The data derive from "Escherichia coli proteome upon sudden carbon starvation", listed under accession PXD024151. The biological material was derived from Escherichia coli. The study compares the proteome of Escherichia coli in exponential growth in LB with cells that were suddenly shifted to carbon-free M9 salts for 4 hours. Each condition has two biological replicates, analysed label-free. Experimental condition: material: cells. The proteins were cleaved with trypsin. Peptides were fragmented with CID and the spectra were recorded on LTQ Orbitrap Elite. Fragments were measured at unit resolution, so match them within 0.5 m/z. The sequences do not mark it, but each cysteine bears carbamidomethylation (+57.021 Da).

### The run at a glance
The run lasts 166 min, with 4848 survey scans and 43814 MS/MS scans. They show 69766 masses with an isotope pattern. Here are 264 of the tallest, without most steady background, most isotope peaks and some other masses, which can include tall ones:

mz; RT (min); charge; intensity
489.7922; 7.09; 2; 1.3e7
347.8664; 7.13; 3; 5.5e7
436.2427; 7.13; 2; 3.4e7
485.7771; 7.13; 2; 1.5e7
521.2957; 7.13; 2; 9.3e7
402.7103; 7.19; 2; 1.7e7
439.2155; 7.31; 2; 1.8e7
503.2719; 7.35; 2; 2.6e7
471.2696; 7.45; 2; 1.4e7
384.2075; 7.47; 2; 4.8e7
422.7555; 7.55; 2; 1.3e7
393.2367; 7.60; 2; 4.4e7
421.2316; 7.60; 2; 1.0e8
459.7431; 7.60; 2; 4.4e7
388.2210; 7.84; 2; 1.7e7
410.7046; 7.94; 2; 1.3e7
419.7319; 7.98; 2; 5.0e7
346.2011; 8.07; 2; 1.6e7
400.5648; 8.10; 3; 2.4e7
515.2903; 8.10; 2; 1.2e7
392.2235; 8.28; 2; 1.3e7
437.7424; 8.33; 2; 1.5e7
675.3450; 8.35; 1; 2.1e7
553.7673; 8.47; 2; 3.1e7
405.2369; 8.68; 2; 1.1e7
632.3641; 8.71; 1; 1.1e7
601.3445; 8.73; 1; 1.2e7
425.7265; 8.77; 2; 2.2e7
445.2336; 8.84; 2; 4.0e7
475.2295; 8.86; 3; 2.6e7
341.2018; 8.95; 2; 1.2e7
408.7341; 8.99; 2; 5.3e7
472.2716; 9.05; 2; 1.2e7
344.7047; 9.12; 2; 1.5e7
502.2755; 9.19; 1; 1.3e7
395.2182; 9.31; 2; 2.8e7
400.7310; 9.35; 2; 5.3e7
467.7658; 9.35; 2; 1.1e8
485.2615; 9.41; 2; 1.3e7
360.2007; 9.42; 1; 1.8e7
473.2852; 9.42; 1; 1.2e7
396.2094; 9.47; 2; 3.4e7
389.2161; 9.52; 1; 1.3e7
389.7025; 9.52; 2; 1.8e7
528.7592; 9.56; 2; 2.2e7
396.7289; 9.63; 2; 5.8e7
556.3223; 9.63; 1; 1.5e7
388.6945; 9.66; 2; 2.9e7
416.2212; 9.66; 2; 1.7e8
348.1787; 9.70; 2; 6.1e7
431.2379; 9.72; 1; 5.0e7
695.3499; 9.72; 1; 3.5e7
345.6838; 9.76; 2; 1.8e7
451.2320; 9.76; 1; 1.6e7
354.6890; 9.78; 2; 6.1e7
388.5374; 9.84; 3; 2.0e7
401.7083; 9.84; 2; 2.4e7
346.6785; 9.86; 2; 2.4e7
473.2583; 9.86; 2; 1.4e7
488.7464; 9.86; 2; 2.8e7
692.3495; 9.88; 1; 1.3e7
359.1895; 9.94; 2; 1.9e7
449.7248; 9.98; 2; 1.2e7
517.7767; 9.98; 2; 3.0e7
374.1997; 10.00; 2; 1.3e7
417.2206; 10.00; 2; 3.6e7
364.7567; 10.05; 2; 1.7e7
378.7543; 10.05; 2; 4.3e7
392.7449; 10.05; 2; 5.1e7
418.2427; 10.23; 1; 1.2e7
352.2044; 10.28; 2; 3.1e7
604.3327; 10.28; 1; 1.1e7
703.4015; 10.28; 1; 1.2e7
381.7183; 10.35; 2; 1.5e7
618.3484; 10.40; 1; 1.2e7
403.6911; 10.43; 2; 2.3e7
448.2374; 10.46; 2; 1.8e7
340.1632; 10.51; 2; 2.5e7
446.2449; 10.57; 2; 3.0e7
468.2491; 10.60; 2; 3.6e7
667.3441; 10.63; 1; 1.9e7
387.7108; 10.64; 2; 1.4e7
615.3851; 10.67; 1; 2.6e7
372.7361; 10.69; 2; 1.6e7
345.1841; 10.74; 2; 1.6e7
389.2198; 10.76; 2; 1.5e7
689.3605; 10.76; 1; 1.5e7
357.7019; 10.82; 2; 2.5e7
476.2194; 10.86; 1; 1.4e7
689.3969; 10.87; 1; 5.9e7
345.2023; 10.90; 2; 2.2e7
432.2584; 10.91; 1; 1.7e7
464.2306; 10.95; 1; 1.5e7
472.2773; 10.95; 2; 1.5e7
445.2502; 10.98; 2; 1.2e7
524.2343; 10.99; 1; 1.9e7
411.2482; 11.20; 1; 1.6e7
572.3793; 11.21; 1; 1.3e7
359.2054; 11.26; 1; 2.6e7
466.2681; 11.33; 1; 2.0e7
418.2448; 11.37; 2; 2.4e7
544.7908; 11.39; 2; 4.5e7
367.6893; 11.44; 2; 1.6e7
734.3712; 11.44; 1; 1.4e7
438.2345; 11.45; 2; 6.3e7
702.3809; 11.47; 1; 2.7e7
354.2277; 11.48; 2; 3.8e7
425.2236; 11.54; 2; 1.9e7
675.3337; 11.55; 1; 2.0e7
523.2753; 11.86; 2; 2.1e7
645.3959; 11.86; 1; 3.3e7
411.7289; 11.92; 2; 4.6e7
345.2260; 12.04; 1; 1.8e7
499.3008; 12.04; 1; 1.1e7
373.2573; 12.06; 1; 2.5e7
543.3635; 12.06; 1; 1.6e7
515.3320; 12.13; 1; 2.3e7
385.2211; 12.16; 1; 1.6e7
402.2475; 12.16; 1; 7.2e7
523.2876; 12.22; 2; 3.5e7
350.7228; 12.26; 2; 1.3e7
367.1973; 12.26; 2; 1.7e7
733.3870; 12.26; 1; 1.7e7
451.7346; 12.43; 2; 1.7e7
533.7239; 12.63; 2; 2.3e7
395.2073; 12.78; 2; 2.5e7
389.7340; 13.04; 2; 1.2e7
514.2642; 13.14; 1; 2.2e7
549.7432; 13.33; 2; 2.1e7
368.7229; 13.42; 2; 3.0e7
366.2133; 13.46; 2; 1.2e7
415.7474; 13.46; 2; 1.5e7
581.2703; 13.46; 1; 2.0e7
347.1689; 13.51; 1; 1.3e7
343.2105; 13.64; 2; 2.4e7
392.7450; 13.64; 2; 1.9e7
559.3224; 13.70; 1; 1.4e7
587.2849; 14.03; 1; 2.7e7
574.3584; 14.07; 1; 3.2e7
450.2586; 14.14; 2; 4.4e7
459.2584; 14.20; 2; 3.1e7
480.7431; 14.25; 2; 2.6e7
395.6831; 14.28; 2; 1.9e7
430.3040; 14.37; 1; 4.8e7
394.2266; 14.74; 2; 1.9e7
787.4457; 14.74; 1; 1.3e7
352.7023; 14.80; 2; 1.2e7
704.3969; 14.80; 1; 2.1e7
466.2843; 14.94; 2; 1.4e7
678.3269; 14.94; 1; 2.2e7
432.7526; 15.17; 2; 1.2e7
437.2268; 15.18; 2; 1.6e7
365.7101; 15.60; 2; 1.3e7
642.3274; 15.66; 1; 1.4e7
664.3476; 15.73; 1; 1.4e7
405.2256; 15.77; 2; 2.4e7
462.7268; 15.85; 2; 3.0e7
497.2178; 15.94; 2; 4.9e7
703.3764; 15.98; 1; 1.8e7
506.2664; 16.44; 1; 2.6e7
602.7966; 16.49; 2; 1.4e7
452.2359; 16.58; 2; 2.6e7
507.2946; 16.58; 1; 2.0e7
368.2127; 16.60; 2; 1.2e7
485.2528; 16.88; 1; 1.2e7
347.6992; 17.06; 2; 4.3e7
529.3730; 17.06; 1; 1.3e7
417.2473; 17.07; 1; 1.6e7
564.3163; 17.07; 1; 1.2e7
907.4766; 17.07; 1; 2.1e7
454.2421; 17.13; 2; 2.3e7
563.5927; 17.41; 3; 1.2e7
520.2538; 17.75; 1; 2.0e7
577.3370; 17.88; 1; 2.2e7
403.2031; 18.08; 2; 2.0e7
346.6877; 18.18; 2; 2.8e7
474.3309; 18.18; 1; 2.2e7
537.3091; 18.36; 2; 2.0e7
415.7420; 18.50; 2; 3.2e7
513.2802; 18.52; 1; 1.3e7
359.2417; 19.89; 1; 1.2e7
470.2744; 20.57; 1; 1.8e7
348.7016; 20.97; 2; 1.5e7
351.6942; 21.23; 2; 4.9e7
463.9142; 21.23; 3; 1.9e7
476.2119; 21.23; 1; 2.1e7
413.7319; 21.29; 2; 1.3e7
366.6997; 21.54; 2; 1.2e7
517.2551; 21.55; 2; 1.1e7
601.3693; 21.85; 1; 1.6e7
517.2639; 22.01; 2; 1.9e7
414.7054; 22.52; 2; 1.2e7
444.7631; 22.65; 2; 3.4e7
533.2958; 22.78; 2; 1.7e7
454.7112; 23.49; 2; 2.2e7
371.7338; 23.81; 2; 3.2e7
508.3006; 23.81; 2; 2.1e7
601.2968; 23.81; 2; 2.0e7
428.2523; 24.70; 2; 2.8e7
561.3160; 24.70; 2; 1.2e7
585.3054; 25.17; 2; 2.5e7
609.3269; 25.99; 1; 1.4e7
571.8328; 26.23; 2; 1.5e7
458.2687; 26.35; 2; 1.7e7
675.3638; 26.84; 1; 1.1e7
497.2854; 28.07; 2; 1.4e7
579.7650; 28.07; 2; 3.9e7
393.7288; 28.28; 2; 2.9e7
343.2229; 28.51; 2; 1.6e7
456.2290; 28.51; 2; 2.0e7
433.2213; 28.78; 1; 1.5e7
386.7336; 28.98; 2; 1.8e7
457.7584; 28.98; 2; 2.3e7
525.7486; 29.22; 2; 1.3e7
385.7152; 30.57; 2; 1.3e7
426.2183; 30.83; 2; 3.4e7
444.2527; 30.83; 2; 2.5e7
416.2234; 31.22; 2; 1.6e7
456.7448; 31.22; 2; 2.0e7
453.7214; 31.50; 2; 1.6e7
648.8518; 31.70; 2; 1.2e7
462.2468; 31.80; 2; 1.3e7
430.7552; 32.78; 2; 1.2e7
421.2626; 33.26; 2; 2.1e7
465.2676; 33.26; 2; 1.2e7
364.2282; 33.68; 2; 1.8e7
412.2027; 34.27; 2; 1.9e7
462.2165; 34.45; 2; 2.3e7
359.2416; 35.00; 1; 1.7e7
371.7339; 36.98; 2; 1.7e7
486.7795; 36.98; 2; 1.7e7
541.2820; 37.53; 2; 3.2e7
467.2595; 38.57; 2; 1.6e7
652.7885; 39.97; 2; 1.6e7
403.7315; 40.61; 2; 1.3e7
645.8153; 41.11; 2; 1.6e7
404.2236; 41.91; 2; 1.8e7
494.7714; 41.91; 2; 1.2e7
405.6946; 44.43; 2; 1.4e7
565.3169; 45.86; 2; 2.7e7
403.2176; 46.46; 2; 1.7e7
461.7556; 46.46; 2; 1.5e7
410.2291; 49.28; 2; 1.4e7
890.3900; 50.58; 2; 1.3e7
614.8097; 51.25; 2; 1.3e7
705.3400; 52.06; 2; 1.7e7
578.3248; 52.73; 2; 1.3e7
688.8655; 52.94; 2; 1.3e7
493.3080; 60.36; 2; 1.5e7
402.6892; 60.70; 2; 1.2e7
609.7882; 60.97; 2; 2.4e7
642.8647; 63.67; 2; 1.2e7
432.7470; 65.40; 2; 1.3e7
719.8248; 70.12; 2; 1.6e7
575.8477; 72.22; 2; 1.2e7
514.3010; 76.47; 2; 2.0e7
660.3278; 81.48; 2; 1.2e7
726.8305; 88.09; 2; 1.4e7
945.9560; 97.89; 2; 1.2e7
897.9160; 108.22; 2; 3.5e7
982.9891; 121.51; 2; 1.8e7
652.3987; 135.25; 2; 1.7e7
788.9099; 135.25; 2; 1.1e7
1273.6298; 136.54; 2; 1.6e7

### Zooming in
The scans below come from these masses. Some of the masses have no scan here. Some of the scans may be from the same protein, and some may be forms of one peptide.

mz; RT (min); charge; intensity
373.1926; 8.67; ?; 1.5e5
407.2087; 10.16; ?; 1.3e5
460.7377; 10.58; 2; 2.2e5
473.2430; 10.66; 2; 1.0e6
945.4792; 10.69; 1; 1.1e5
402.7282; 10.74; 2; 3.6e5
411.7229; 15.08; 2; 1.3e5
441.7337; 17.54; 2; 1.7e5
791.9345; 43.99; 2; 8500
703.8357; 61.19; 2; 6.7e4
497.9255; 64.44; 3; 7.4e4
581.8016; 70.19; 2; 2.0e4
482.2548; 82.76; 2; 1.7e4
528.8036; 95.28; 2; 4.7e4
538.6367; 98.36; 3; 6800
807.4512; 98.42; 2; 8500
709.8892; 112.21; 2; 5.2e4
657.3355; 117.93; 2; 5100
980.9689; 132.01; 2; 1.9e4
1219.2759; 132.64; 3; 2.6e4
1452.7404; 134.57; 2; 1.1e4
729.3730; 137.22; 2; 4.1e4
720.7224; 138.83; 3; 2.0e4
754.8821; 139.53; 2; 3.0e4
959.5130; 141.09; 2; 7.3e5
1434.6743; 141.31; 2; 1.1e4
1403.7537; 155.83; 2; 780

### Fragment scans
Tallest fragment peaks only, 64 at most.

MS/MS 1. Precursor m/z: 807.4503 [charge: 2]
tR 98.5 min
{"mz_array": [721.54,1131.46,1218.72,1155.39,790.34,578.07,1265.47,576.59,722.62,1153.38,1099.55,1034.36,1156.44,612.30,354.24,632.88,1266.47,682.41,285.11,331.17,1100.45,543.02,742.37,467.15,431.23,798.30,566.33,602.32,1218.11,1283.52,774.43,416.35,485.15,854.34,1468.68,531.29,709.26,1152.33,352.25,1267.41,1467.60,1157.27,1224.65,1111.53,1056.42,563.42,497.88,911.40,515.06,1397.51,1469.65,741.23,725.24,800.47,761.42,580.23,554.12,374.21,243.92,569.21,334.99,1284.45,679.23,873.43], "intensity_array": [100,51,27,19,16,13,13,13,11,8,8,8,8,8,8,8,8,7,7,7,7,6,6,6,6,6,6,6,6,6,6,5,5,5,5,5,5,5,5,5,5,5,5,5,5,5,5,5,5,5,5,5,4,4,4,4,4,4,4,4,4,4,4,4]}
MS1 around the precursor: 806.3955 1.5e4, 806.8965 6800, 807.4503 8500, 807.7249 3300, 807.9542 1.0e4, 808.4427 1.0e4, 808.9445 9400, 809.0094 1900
Top hit: GDSRVPEISAASILAK
Estimated confidence: 0.99
Fragment annotation:
mz,ion
331.17,y3
515.06,b5
531.29,y5
602.32,y6
612.30,b6
721.54,y14++
741.23,b7
742.37,y8-H2O
854.34,b8
873.43,y9
1099.55,y11
1100.45,y11 M+1
1153.38,b12-NH3
1265.47,b13-H2O
1283.52,b13
1284.45,b13 M+1
1467.60,b15
1468.68,b15 M+1

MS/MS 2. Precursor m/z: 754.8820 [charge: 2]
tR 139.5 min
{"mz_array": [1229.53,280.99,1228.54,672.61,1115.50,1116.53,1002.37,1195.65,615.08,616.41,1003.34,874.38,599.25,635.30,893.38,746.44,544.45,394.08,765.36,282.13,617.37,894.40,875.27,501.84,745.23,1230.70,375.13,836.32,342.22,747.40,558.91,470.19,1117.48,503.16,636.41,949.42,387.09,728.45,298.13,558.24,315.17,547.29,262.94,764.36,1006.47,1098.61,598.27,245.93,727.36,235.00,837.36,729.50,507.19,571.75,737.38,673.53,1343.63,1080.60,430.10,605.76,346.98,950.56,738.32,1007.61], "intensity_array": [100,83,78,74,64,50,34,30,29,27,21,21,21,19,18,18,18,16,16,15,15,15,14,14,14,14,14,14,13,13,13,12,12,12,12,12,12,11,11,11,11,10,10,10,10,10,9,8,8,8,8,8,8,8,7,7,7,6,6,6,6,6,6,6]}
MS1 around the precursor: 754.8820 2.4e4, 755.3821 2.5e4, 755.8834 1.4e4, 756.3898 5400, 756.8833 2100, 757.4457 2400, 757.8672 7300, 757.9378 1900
Top hit: SSAEQLEEKLLDF
Estimated confidence: 0.99
Fragment annotation:
mz,ion
245.93,b3
280.99,y2
346.98,a4
375.13,b4
394.08,y3
501.84,b9++
503.16,b5
507.19,y4
558.24,b10++
598.27,b6-H2O
599.25,b6-NH3
605.76,b11-H2O++
635.30,y5
672.61,b12++
745.23,b7
764.36,y6
874.38,b8
875.27,b8 M+1
893.38,y7
1002.37,b9
1003.34,b9 M+1
1006.47,y8
1007.61,y8 M+1
1115.50,b10
1116.53,b10 M+1
1228.54,b11
1343.63,b12

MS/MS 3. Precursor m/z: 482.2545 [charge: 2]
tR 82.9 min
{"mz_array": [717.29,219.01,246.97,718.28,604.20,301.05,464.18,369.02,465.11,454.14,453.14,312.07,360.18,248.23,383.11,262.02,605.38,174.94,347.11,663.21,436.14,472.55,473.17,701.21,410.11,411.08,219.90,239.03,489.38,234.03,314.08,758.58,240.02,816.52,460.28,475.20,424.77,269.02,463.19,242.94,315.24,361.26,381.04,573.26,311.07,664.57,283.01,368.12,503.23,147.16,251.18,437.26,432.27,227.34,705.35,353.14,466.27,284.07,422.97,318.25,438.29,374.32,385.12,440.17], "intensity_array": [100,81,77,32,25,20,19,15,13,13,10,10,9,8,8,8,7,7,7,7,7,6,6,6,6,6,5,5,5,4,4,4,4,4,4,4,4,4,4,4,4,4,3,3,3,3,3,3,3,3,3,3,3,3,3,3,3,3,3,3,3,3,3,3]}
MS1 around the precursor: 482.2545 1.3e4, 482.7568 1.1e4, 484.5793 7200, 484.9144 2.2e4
Top hit: FVLDGMPGK
Estimated confidence: 0.99
Fragment annotation:
mz,ion
147.16,y1
219.01,a2
246.97,b2
301.05,y3
360.18,b3
475.20,b4
604.20,y6
605.38,y6 M+1
663.21,b6
717.29,y7
718.28,y7 M+1

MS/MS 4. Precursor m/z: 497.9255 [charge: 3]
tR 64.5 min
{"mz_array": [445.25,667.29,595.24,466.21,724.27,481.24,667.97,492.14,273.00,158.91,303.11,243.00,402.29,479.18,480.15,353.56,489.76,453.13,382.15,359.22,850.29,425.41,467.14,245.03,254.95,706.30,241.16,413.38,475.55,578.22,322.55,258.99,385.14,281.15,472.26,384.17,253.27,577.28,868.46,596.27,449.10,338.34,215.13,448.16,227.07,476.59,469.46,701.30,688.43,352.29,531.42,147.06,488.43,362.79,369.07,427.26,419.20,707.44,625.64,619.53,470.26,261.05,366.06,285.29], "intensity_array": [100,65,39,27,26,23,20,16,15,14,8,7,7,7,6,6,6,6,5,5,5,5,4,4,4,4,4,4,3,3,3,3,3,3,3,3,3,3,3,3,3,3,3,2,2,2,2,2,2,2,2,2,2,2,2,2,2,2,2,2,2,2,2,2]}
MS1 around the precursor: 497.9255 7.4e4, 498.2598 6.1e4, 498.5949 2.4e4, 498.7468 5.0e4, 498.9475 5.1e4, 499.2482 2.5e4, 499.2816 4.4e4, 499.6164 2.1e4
Top hit: DIDTETLTNSVKR
Estimated confidence: 0.30
Fragment annotation:
mz,ion
303.11,y2
402.29,y3
445.25,b4 or b8++
492.14,precursor-H2O+++
595.24,b11++

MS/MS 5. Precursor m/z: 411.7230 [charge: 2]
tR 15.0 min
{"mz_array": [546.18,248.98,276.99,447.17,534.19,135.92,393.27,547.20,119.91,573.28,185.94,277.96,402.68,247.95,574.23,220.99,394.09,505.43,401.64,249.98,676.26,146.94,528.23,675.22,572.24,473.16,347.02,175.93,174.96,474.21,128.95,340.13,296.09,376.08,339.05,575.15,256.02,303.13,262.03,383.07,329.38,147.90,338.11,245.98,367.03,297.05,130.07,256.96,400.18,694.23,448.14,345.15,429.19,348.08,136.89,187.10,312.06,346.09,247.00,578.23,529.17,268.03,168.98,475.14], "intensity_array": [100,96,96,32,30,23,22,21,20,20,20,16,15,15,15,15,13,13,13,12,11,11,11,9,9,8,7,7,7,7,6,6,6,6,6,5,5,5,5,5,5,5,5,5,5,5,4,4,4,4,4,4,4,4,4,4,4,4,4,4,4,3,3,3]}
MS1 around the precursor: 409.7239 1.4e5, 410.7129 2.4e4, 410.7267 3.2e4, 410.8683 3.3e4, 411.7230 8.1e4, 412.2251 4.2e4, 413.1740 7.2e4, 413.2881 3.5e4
Top hit: FEVGKDK
Estimated confidence: 0.95
Fragment annotation:
mz,ion
128.95,y1-H2O
146.94,y1
248.98,a2
262.03,y2
276.99,b2
376.08,b3
402.68,precursor-H2O++
429.19,y4-H2O
447.17,y4
448.14,y4 M+1
528.23,y5-H2O
546.18,y5
547.20,y5 M+1
675.22,y6
676.26,b6

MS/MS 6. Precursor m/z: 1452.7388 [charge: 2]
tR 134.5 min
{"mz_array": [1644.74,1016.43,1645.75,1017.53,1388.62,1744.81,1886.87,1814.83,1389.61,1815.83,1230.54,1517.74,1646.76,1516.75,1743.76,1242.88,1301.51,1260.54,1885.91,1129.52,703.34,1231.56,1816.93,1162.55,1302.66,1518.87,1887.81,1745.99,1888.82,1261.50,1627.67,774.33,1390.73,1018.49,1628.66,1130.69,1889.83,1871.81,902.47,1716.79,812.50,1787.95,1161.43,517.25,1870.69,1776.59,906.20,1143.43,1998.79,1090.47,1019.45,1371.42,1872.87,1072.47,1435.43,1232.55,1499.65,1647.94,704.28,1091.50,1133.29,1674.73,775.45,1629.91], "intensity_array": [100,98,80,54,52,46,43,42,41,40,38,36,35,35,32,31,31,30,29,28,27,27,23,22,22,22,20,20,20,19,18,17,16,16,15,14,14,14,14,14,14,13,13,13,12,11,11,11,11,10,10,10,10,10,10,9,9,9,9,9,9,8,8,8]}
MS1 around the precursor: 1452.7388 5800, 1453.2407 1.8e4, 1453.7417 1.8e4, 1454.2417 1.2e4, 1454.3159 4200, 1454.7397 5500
Top hit: FASGSQAEQLAAVQQSATINQAWQTLR
Estimated confidence: 0.99
Fragment annotation:
mz,ion
517.25,y4
703.34,y5
704.28,y5 M+1
774.33,y6
775.45,y6 M+1
902.47,y7
906.20,b9
1016.43,y8
1017.53,y8 M+1
1072.47,b11-H2O
1090.47,b11
1091.50,b11 M+1
1129.52,y9
1130.69,y9 M+1
1143.43,b12-H2O
1161.43,b12
1230.54,y10
1231.56,y10 M+1
1260.54,b13
1261.50,b13 M+1
1301.51,y11
1302.66,y11 M+1
1388.62,y12 or b14
1499.65,b15-NH3 or y13-NH3
1516.75,y13
1517.74,y13 M+1
1627.67,y14-NH3
1628.66,y14-NH3 M+1
1644.74,y14
1645.75,y14 M+1
1674.73,b17
1743.76,y15
1814.83,y16
1815.83,y16 M+1
1885.91,y17

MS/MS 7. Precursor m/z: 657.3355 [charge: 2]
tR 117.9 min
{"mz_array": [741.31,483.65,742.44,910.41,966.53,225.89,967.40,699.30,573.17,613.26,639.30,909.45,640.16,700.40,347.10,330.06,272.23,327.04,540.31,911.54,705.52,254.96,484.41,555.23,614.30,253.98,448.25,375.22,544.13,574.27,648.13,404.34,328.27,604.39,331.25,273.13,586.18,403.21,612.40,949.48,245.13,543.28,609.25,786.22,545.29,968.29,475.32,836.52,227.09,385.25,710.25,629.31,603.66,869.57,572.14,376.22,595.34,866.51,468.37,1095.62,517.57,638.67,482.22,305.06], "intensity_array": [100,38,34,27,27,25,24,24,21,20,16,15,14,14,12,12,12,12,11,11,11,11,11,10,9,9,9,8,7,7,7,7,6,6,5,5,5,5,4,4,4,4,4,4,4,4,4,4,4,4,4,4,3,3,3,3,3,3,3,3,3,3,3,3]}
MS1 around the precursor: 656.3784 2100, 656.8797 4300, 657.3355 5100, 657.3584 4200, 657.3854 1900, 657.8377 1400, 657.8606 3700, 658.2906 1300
Top hit: AFQMMTSLGSLK
Estimated confidence: 0.99
Fragment annotation:
mz,ion
330.06,b3-NH3
347.10,b3 or y3
404.34,y4
604.39,y6
609.25,b5
710.25,b6
836.52,y8
910.41,b8
911.54,b8 M+1
1095.62,y10

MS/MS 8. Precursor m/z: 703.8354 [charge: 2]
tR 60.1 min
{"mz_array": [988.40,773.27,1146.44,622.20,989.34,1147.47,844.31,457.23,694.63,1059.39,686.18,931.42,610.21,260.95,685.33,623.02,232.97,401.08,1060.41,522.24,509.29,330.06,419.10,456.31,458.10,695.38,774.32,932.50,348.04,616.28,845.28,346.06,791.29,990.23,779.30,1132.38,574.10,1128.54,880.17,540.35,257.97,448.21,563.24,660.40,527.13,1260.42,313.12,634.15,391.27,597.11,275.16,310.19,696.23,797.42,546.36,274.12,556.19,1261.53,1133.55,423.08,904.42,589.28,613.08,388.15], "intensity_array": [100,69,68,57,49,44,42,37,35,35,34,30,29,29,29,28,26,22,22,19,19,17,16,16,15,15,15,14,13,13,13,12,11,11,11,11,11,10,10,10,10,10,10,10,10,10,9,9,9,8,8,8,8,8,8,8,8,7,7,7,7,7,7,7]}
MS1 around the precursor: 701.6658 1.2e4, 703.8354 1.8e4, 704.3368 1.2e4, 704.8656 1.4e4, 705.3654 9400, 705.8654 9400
Top hit: YPSAGSAYTYAQK
Estimated confidence: 0.99
Fragment annotation:
mz,ion
232.97,a2
257.97,y2-NH3
260.95,b2
275.16,y2
330.06,b3-H2O
346.06,y3
348.04,b3
401.08,b4-H2O
419.10,b4
423.08,y7++
448.21,a5
457.23,y8-H2O++
509.29,y4
563.24,b6
610.21,y5
622.20,y12++
634.15,b7
694.63,precursor-H2O++
773.27,y6
774.32,y6 M+1
779.30,b8-H2O
797.42,b8
844.31,y7
845.28,y7 M+1
931.42,y8
932.50,y8 M+1
988.40,y9
989.34,y9 M+1
1059.39,y10
1060.41,y10 M+1
1132.38,b11
1133.55,b11 M+1
1146.44,y11
1147.47,y11 M+1
1260.42,b12
1261.53,b12 M+1

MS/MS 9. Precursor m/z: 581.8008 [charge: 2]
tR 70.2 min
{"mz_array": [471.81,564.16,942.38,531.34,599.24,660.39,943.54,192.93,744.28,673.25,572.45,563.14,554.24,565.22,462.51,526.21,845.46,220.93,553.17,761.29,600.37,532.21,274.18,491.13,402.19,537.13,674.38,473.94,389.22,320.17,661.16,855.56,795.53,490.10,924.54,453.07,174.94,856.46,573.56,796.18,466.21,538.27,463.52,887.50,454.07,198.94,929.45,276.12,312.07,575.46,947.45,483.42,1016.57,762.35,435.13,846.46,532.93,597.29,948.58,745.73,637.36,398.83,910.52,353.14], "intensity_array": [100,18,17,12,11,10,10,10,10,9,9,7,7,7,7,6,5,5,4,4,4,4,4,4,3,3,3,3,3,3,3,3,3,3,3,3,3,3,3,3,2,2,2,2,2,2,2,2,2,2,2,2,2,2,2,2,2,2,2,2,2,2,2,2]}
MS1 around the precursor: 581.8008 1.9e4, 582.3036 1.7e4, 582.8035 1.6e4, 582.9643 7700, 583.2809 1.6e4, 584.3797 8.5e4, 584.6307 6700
Top hit: GYPTAFHLEK
Estimated confidence: 0.99
Fragment annotation:
mz,ion
192.93,a2
220.93,b2
276.12,y2
389.22,y3
471.81,y8++
490.10,b5
526.21,y4
553.17,y9++
572.45,precursor-H2O++
673.25,y5
674.38,y5 M+1
744.28,y6
845.46,y7
846.46,y7 M+1
942.38,y8
943.54,y8 M+1

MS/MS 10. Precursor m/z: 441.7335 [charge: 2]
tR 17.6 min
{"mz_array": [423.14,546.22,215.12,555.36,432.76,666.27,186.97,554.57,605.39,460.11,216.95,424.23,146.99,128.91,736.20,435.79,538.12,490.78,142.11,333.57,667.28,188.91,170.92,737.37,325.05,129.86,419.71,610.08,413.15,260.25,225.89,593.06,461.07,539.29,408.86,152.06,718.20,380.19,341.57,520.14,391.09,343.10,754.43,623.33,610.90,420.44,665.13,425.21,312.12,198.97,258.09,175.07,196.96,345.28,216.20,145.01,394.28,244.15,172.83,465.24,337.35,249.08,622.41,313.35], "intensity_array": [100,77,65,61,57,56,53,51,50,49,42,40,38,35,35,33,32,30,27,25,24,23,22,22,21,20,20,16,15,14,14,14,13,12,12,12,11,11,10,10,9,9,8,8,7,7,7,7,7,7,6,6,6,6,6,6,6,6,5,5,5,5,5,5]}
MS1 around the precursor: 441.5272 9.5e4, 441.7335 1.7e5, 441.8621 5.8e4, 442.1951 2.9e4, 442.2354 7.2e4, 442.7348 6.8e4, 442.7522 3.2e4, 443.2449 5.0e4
Top hit: TDKDYLK
Estimated confidence: 0.99
Fragment annotation:
mz,ion
128.91,y1-H2O
146.99,y1
188.91,a2
198.97,b2-H2O
216.95,b2
333.57,y5++
391.09,y6++
423.14,y3
424.23,y3 M+1
432.76,precursor-H2O++
460.11,b4
461.07,b4 M+1
520.14,y4-H2O
538.12,y4
539.29,y4 M+1
666.27,y5
667.28,y5 M+1
718.20,b6-H2O
736.20,b6
737.37,b6 M+1

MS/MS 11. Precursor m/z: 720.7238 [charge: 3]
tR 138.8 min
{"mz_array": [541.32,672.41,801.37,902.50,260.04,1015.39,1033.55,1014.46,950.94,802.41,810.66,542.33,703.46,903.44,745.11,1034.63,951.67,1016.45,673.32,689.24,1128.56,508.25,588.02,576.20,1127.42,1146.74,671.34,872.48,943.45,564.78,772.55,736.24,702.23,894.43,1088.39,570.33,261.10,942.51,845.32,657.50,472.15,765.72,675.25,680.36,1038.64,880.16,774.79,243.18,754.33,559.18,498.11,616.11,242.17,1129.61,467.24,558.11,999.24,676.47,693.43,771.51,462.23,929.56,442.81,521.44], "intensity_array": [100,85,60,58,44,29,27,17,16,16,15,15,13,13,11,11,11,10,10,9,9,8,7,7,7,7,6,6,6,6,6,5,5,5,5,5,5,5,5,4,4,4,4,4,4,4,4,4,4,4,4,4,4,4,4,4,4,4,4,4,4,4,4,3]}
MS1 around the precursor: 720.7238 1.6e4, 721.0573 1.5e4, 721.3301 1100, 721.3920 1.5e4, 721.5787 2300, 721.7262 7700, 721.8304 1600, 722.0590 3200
Top hit: NKITDAASAAALMTEMPAIIK
Estimated confidence: 0.99
Fragment annotation:
mz,ion
242.17,y2-H2O
260.04,y2
472.15,b10++
508.25,b11++
541.32,y5
542.33,y5 M+1
672.41,y6
673.32,y6 M+1
745.11,b15++
801.37,y7 or b8
810.66,b16++
872.48,b9
902.50,y8
903.44,y8 M+1
943.45,b10
1014.46,b11
1033.55,y9
1034.63,y9 M+1
1128.56,y10-H2O
1129.61,y10-H2O M+1

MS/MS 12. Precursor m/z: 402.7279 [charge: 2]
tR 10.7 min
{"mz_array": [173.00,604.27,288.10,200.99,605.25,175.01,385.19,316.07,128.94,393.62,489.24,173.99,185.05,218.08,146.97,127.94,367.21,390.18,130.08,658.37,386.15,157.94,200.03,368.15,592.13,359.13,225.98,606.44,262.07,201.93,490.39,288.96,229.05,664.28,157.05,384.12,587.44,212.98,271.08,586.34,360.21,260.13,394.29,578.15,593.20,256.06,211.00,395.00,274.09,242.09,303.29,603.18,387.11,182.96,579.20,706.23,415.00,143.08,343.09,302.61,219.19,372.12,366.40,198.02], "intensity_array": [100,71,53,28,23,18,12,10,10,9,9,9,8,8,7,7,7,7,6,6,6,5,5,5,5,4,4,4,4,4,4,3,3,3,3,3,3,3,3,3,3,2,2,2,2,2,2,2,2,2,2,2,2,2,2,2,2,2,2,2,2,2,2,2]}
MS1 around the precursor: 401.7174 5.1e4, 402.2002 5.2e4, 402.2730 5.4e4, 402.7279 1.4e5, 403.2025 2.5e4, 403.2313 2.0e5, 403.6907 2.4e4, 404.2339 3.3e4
Top hit: SIDVKDK
Estimated confidence: 0.99
Fragment annotation:
mz,ion
146.97,y1
173.00,a2
182.96,b2-H2O
200.99,b2
262.07,y2
288.10,a3
316.07,b3
372.12,y3-H2O
390.18,y3
393.62,precursor-H2O++
489.24,y4
490.39,y4 M+1
586.34,y5-H2O
604.27,y5
605.25,y5 M+1
658.37,b6

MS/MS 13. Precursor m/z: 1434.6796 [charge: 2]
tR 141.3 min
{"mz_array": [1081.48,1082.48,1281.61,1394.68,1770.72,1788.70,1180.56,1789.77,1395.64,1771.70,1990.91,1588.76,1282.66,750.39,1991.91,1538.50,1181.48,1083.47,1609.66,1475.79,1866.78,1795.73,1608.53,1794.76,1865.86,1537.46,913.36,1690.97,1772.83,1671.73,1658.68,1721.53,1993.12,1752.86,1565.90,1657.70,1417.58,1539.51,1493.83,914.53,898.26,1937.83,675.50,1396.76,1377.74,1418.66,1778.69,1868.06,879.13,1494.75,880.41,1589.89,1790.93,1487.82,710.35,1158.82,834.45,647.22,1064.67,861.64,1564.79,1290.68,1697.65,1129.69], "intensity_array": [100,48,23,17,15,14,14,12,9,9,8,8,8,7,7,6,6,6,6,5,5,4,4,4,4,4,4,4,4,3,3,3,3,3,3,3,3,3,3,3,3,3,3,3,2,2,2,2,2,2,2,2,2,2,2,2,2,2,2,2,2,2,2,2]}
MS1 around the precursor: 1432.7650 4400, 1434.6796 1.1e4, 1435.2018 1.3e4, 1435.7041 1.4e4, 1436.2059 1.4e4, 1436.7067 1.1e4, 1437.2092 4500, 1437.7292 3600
Top hit: ISMISELASASGIAGM[+15.9949]CGGQALDLDAEGK
Estimated confidence: 0.90
Fragment annotation:
mz,ion
861.64,y17++
1129.69,b12-H2O
1752.86,b18
1778.69,y18
1865.86,y19
1866.78,y19 M+1
1937.83,b20
1990.91,b21-H2O

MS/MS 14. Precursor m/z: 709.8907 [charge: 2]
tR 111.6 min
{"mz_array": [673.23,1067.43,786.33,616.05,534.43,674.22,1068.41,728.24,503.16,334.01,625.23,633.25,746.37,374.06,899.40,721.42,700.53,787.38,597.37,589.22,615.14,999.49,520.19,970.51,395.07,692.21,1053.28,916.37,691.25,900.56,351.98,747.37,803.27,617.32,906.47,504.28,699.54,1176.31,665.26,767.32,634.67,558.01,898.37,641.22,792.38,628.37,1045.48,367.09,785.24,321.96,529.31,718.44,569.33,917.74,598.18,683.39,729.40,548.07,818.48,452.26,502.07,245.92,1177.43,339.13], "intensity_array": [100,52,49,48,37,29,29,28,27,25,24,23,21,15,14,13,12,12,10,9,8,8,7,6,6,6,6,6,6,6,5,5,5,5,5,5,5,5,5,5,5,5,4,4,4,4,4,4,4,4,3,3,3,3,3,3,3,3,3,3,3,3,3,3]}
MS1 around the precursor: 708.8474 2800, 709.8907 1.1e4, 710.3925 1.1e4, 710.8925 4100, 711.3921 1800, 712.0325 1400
Top hit: STYPALLGLEQAR
Estimated confidence: 0.99
Fragment annotation:
mz,ion
245.92,y2
334.01,b3-H2O
351.98,b3
374.06,y3
502.07,b5-H2O
503.16,y4
504.28,y4 M+1
520.19,b5
534.43,y10++
615.14,b6-H2O
616.05,y11++ or y5
633.25,b6
673.23,y6
674.22,y6 M+1
700.53,precursor-H2O++
728.24,b7-H2O
729.40,b7-H2O M+1
746.37,b7
747.37,b7 M+1
785.24,b8-H2O
786.33,y7
787.38,y7 M+1
803.27,b8
898.37,b9-H2O
899.40,y8
900.56,y8 M+1
916.37,b9
970.51,y9
1045.48,b10
1067.43,y10
1068.41,y10 M+1

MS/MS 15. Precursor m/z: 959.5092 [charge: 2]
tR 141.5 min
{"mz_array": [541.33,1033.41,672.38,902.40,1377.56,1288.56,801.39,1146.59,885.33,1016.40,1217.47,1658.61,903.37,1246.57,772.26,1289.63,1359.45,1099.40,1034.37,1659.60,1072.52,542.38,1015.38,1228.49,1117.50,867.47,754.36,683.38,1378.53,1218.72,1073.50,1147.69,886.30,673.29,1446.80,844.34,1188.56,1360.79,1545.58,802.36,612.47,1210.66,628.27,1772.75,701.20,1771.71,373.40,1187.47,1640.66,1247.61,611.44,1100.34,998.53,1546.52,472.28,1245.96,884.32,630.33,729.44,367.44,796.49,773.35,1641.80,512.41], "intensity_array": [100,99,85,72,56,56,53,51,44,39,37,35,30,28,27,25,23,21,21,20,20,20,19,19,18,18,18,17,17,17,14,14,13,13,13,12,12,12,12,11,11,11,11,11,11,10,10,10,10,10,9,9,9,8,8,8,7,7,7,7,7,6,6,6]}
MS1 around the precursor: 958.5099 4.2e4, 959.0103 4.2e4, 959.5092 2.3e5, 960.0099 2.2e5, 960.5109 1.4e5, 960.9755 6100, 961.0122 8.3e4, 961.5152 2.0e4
Against scan 11, the neutral mass is about 242.15 Da lighter. Shared peaks include scan 11's y5, y6, y8 and y9. Shifted by that mass: scan 11's b9 to 630.33 (b7 here), b10 to 701.20 (b8 here), b11 to 772.26 (b9 here).
Top hit: ITDAASAAALMTEMPAIIK
Estimated confidence: 0.99
Fragment annotation:
mz,ion
472.28,b5
541.33,y5
542.38,y5 M+1
630.33,b7
672.38,y6
683.38,b8-H2O
701.20,b8
754.36,b9-H2O
772.26,b9
773.35,b9 M+1
801.39,y7
802.36,y7 M+1
884.32,y8-H2O
885.33,b10
886.30,b10 M+1
902.40,y8
903.37,y8 M+1
1015.38,y9-H2O
1016.40,b11
1033.41,y9
1034.37,y9 M+1
1099.40,b12-H2O
1100.34,b12-H2O M+1
1117.50,b12
1146.59,y10
1147.69,y10 M+1
1217.47,y11
1228.49,b13-H2O
1246.57,b13
1247.61,b13 M+1
1288.56,y12
1289.63,y12 M+1
1359.45,b14-H2O or y13
1377.56,b14
1378.53,b14 M+1
1446.80,y14
1545.58,b16
1546.52,b16 M+1
1640.66,b17-H2O
1641.80,b17-H2O M+1
1658.61,b17
1659.60,b17 M+1
1771.71,b18
1772.75,b18 M+1

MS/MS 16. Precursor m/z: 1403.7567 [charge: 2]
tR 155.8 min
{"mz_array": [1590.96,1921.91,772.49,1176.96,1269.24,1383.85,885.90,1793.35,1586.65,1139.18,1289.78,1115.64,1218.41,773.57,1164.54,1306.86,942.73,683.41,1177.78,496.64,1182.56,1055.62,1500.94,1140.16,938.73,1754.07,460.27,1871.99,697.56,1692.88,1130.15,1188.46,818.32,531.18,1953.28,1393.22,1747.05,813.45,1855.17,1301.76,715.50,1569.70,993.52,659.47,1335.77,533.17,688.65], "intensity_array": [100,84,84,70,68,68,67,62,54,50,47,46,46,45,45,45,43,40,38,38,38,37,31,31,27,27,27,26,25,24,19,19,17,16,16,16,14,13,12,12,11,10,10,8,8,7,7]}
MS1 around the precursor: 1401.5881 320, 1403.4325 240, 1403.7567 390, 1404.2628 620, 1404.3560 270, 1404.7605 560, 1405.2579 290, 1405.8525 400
Top hit: SAMQLPPETVYAQTLYQIGALATIAR
Estimated confidence: 0.90
Fragment annotation:
mz,ion
460.27,y4
531.18,b5 or y5
697.56,y7-H2O or a7
715.50,y7
772.49,y8
773.57,y8 M+1
1289.78,y12
1921.91,b17
1953.28,y18

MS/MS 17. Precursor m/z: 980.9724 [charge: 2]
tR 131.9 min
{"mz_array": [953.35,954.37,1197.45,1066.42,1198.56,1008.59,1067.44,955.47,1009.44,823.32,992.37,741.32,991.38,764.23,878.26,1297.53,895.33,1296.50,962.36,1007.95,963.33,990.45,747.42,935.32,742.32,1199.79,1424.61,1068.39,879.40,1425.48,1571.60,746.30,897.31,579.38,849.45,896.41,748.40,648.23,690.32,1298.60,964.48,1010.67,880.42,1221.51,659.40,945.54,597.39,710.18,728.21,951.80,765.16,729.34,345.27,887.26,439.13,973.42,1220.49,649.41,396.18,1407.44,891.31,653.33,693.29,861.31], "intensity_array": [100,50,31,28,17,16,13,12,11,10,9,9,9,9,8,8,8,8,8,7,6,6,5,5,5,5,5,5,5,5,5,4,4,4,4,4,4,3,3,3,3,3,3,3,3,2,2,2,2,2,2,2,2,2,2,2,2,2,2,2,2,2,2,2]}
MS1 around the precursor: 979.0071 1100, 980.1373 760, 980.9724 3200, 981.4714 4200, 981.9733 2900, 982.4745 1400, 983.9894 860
Top hit: GQGFFQVMLPDGSSAYTR
Estimated confidence: 0.99
Fragment annotation:
mz,ion
439.13,y3
648.23,b6-NH3
741.32,y7
742.32,y7 M+1
746.30,b7-H2O
764.23,b7
765.16,b7 M+1
878.26,b8-NH3
879.40,b8-NH3 M+1
895.33,b8
896.41,b8 M+1
935.32,y9-H2O
953.35,y9
954.37,y9 M+1
990.45,b9-H2O
991.38,b9-NH3
1008.59,b9
1009.44,b9 M+1
1066.42,y10
1067.44,y10 M+1
1197.45,y11
1198.56,y11 M+1
1220.49,b11
1296.50,y12
1424.61,y13
1425.48,y13 M+1
1571.60,y14

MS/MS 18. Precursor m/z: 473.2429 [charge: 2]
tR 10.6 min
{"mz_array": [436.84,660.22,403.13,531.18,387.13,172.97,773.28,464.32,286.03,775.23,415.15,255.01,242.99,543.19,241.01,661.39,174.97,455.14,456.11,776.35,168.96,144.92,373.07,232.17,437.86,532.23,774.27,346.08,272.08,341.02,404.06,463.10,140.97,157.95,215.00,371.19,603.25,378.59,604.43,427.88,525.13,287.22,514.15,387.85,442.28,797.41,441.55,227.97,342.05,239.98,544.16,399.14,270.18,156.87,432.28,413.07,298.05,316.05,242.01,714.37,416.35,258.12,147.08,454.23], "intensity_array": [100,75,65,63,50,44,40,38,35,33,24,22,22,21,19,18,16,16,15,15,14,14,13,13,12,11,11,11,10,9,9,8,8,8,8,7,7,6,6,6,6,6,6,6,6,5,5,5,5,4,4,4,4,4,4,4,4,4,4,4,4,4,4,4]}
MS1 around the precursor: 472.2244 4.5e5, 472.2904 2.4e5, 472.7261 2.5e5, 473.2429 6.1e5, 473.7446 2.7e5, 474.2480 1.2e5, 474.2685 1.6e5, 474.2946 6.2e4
Top hit: TAIEQGNGR
Estimated confidence: 0.99
Fragment annotation:
mz,ion
144.92,a2
157.95,y1-NH3
172.97,b2
174.97,y1
215.00,y2-NH3
232.17,y2
258.12,a3
286.03,b3
346.08,y3
387.13,y7++
403.13,y4
404.06,y4 M+1
415.15,b4
416.35,b4 M+1
464.32,precursor-H2O++
514.15,y5-NH3
525.13,b5-H2O
531.18,y5
532.23,y5 M+1
543.19,b5
544.16,b5 M+1
660.22,y6
661.39,y6 M+1
714.37,b7
773.28,y7
774.27,y7 M+1

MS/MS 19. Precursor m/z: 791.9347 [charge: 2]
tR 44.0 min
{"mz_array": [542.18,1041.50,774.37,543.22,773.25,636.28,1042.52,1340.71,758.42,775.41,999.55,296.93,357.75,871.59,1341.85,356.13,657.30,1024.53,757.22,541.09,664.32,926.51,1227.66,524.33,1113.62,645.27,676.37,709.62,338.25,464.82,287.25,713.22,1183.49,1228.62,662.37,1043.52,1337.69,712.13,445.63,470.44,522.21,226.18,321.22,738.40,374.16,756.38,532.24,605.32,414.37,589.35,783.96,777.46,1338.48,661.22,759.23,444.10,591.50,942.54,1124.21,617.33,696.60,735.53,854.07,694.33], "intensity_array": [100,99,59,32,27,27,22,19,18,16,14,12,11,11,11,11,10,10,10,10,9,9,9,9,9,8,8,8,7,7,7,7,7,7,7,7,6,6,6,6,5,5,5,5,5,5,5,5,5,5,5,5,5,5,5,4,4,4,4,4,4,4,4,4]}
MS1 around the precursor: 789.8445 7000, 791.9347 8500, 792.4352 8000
Top hit: NKINNQITDPAQVK
Estimated confidence: 0.99
Fragment annotation:
mz,ion
226.18,b2-NH3
338.25,b3-H2O
356.13,b3
374.16,y3
524.33,y5-H2O
542.18,y5
543.22,y5 M+1
657.30,y6
694.33,b6-H2O
758.42,y7
759.23,y7 M+1
871.59,y8
926.51,b8
999.55,y9
1024.53,b9-NH3
1041.50,b9
1042.52,b9 M+1
1113.62,y10
1227.66,y11
1228.62,y11 M+1
1337.69,b12
1340.71,y12
1341.85,y12 M+1

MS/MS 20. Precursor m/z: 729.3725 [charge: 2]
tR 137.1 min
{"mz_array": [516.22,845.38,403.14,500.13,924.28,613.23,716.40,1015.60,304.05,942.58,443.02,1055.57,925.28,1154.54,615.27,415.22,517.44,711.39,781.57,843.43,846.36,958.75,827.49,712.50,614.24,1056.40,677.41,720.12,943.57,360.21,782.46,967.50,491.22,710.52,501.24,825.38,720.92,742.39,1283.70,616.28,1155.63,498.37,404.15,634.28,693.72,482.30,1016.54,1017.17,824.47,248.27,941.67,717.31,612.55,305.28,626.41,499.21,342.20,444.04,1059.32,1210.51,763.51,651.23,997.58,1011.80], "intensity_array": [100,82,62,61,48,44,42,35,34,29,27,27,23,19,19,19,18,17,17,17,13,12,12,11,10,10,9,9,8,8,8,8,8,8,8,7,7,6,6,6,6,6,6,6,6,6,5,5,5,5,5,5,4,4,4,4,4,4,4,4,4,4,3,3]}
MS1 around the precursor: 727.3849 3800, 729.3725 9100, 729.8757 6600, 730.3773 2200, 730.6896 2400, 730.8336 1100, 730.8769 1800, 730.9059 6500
Top hit: no reliable match

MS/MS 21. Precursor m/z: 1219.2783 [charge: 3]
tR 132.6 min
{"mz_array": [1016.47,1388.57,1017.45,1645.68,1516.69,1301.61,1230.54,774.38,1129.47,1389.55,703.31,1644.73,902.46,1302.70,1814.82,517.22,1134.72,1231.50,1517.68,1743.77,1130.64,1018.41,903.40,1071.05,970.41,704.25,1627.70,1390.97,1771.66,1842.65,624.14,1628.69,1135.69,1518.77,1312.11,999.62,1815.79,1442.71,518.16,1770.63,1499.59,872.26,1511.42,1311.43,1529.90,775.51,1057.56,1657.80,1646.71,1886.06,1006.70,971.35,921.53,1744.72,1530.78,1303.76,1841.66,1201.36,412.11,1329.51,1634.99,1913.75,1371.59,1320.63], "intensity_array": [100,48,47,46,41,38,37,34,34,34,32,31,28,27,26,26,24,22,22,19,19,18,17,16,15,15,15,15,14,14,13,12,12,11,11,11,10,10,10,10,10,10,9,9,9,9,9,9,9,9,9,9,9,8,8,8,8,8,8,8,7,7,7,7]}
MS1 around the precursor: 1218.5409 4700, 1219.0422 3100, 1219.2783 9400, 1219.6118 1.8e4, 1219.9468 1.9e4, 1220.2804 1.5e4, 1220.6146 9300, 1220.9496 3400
Compared with scan 6, the neutral mass is about 751.35 Da heavier. Recurring here: scan 6's y8, y9, y10, y11, y13, y14, y15 and y16. Moved by the same mass: that scan's b11 to 1841.66 (b17 here).
Top hit: [-17.0265]-QYHPDKFASGSQAEQLAAVQQSATINQAWQTLR
Estimated confidence: 0.99
Fragment annotation:
mz,ion
412.11,b3
517.22,y4
518.16,y4 M+1
624.14,b5
703.31,y5
704.25,y5 M+1
774.38,y6
775.51,y6 M+1
902.46,y7
903.40,y7 M+1
921.53,b17++
970.41,b8
971.35,b8 M+1
1006.70,b19++
1016.47,y8
1017.45,y8 M+1
1129.47,y9
1130.64,y9 M+1
1134.72,b21++
1201.36,b11
1230.54,y10
1231.50,y10 M+1
1301.61,y11
1302.70,y11 M+1
1311.43,b12-H2O or b25-H2O++
1320.63,b25++
1329.51,b12
1371.59,y12-NH3
1388.57,y12
1389.55,y12 M+1
1499.59,y13-NH3
1516.69,y13
1517.68,y13 M+1
1627.70,y14-NH3
1628.69,y14-NH3 M+1
1644.73,y14
1743.77,y15
1744.72,y15 M+1
1770.63,b16
1814.82,y16
1815.79,y16 M+1
1841.66,b17

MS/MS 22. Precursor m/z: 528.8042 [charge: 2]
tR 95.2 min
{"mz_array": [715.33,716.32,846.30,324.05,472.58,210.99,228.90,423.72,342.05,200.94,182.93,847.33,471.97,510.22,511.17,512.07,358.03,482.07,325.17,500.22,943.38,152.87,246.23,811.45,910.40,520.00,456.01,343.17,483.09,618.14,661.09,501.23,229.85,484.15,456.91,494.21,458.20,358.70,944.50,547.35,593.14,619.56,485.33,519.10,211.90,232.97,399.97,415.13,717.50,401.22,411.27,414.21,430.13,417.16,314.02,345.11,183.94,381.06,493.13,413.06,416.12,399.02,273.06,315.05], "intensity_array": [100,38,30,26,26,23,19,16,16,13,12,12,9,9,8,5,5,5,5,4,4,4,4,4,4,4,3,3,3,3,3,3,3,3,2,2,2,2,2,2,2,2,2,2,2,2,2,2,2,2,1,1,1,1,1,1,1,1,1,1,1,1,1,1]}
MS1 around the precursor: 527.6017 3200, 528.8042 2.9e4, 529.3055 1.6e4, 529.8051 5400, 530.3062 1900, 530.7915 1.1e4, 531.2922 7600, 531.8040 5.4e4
Top hit: LPMPAMAVVK
Estimated confidence: 0.99
Fragment annotation:
mz,ion
182.93,a2
210.99,b2
246.23,y2
324.05,b3-H2O
342.05,b3
423.72,y8++
472.58,y9++
510.22,b5
547.35,y5
618.14,y6
715.33,y7
716.32,y7 M+1
811.45,b8
846.30,y8
847.33,y8 M+1
910.40,b9
943.38,y9
944.50,y9 M+1

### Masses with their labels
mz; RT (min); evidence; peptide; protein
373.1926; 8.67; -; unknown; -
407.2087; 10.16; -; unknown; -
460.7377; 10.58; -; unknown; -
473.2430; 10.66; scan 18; TAIEQGNGR; ispB
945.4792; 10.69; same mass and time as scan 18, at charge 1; TAIEQGNGR; ispB
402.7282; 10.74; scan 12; SIDVKDK; ytfQ
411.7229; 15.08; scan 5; FEVGKDK; yebY
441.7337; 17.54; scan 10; TDKDYLK; tamA
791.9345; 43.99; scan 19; NKINNQITDPAQVK; waaU
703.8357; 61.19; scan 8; YPSAGSAYTYAQK; plaP
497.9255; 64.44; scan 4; DIDTETLTNSVKR (only a guess); waaU, if the peptide is right
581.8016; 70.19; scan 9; GYPTAFHLEK; rnhB
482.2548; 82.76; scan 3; FVLDGMPGK; flhA
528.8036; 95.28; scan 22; LPMPAMAVVK; rnhB
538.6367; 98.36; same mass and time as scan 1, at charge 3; GDSRVPEISAASILAK; rnhB
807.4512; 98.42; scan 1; GDSRVPEISAASILAK; rnhB
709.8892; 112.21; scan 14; STYPALLGLEQAR; ispA
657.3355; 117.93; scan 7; AFQMMTSLGSLK; ispB
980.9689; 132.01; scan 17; GQGFFQVMLPDGSSAYTR; flgG
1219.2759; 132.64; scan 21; [-17.0265]-QYHPDKFASGSQAEQLAAVQQSATINQAWQTLR; hscB
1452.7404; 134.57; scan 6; FASGSQAEQLAAVQQSATINQAWQTLR; hscB
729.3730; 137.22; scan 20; unknown; -
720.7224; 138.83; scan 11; NKITDAASAAALMTEMPAIIK; yffB
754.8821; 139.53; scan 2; SSAEQLEEKLLDF; hscB
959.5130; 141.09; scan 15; ITDAASAAALMTEMPAIIK; yffB
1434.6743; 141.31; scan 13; ISMISELASASGIAGM[+15.9949]CGGQALDLDAEGK; ispA
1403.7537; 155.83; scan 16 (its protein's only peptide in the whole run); SAMQLPPETVYAQTLYQIGALATIAR; pxpA (rests on one peptide)

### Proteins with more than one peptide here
- Scans 1, 9 and 22: 3 peptides of Ribonuclease HII (rnhB, Q8X8X6). These scans cover residues 115-140 and 164-173 of its 198 residues.
- Scans 2, 6 and 21: 3 peptides of Co-chaperone protein HscB (hscB, P0A6M1). These scans cover residues 30-62 and 159-171 of its 171 residues.
- Scans 7 and 18: 2 peptides of Octaprenyl diphosphate synthase (ispB, P0AD57). These scans cover residues 119-130 and 257-265 of its 323 residues.
- Scans 11 and 15: 2 peptides of Protein YffB (yffB, P24178). These scans cover residues 71-91 of its 118 residues.
- Scans 13 and 14: 2 peptides of Farnesyl diphosphate synthase (ispA, P22939). These scans cover residues 139-167 and 248-260 of its 299 residues.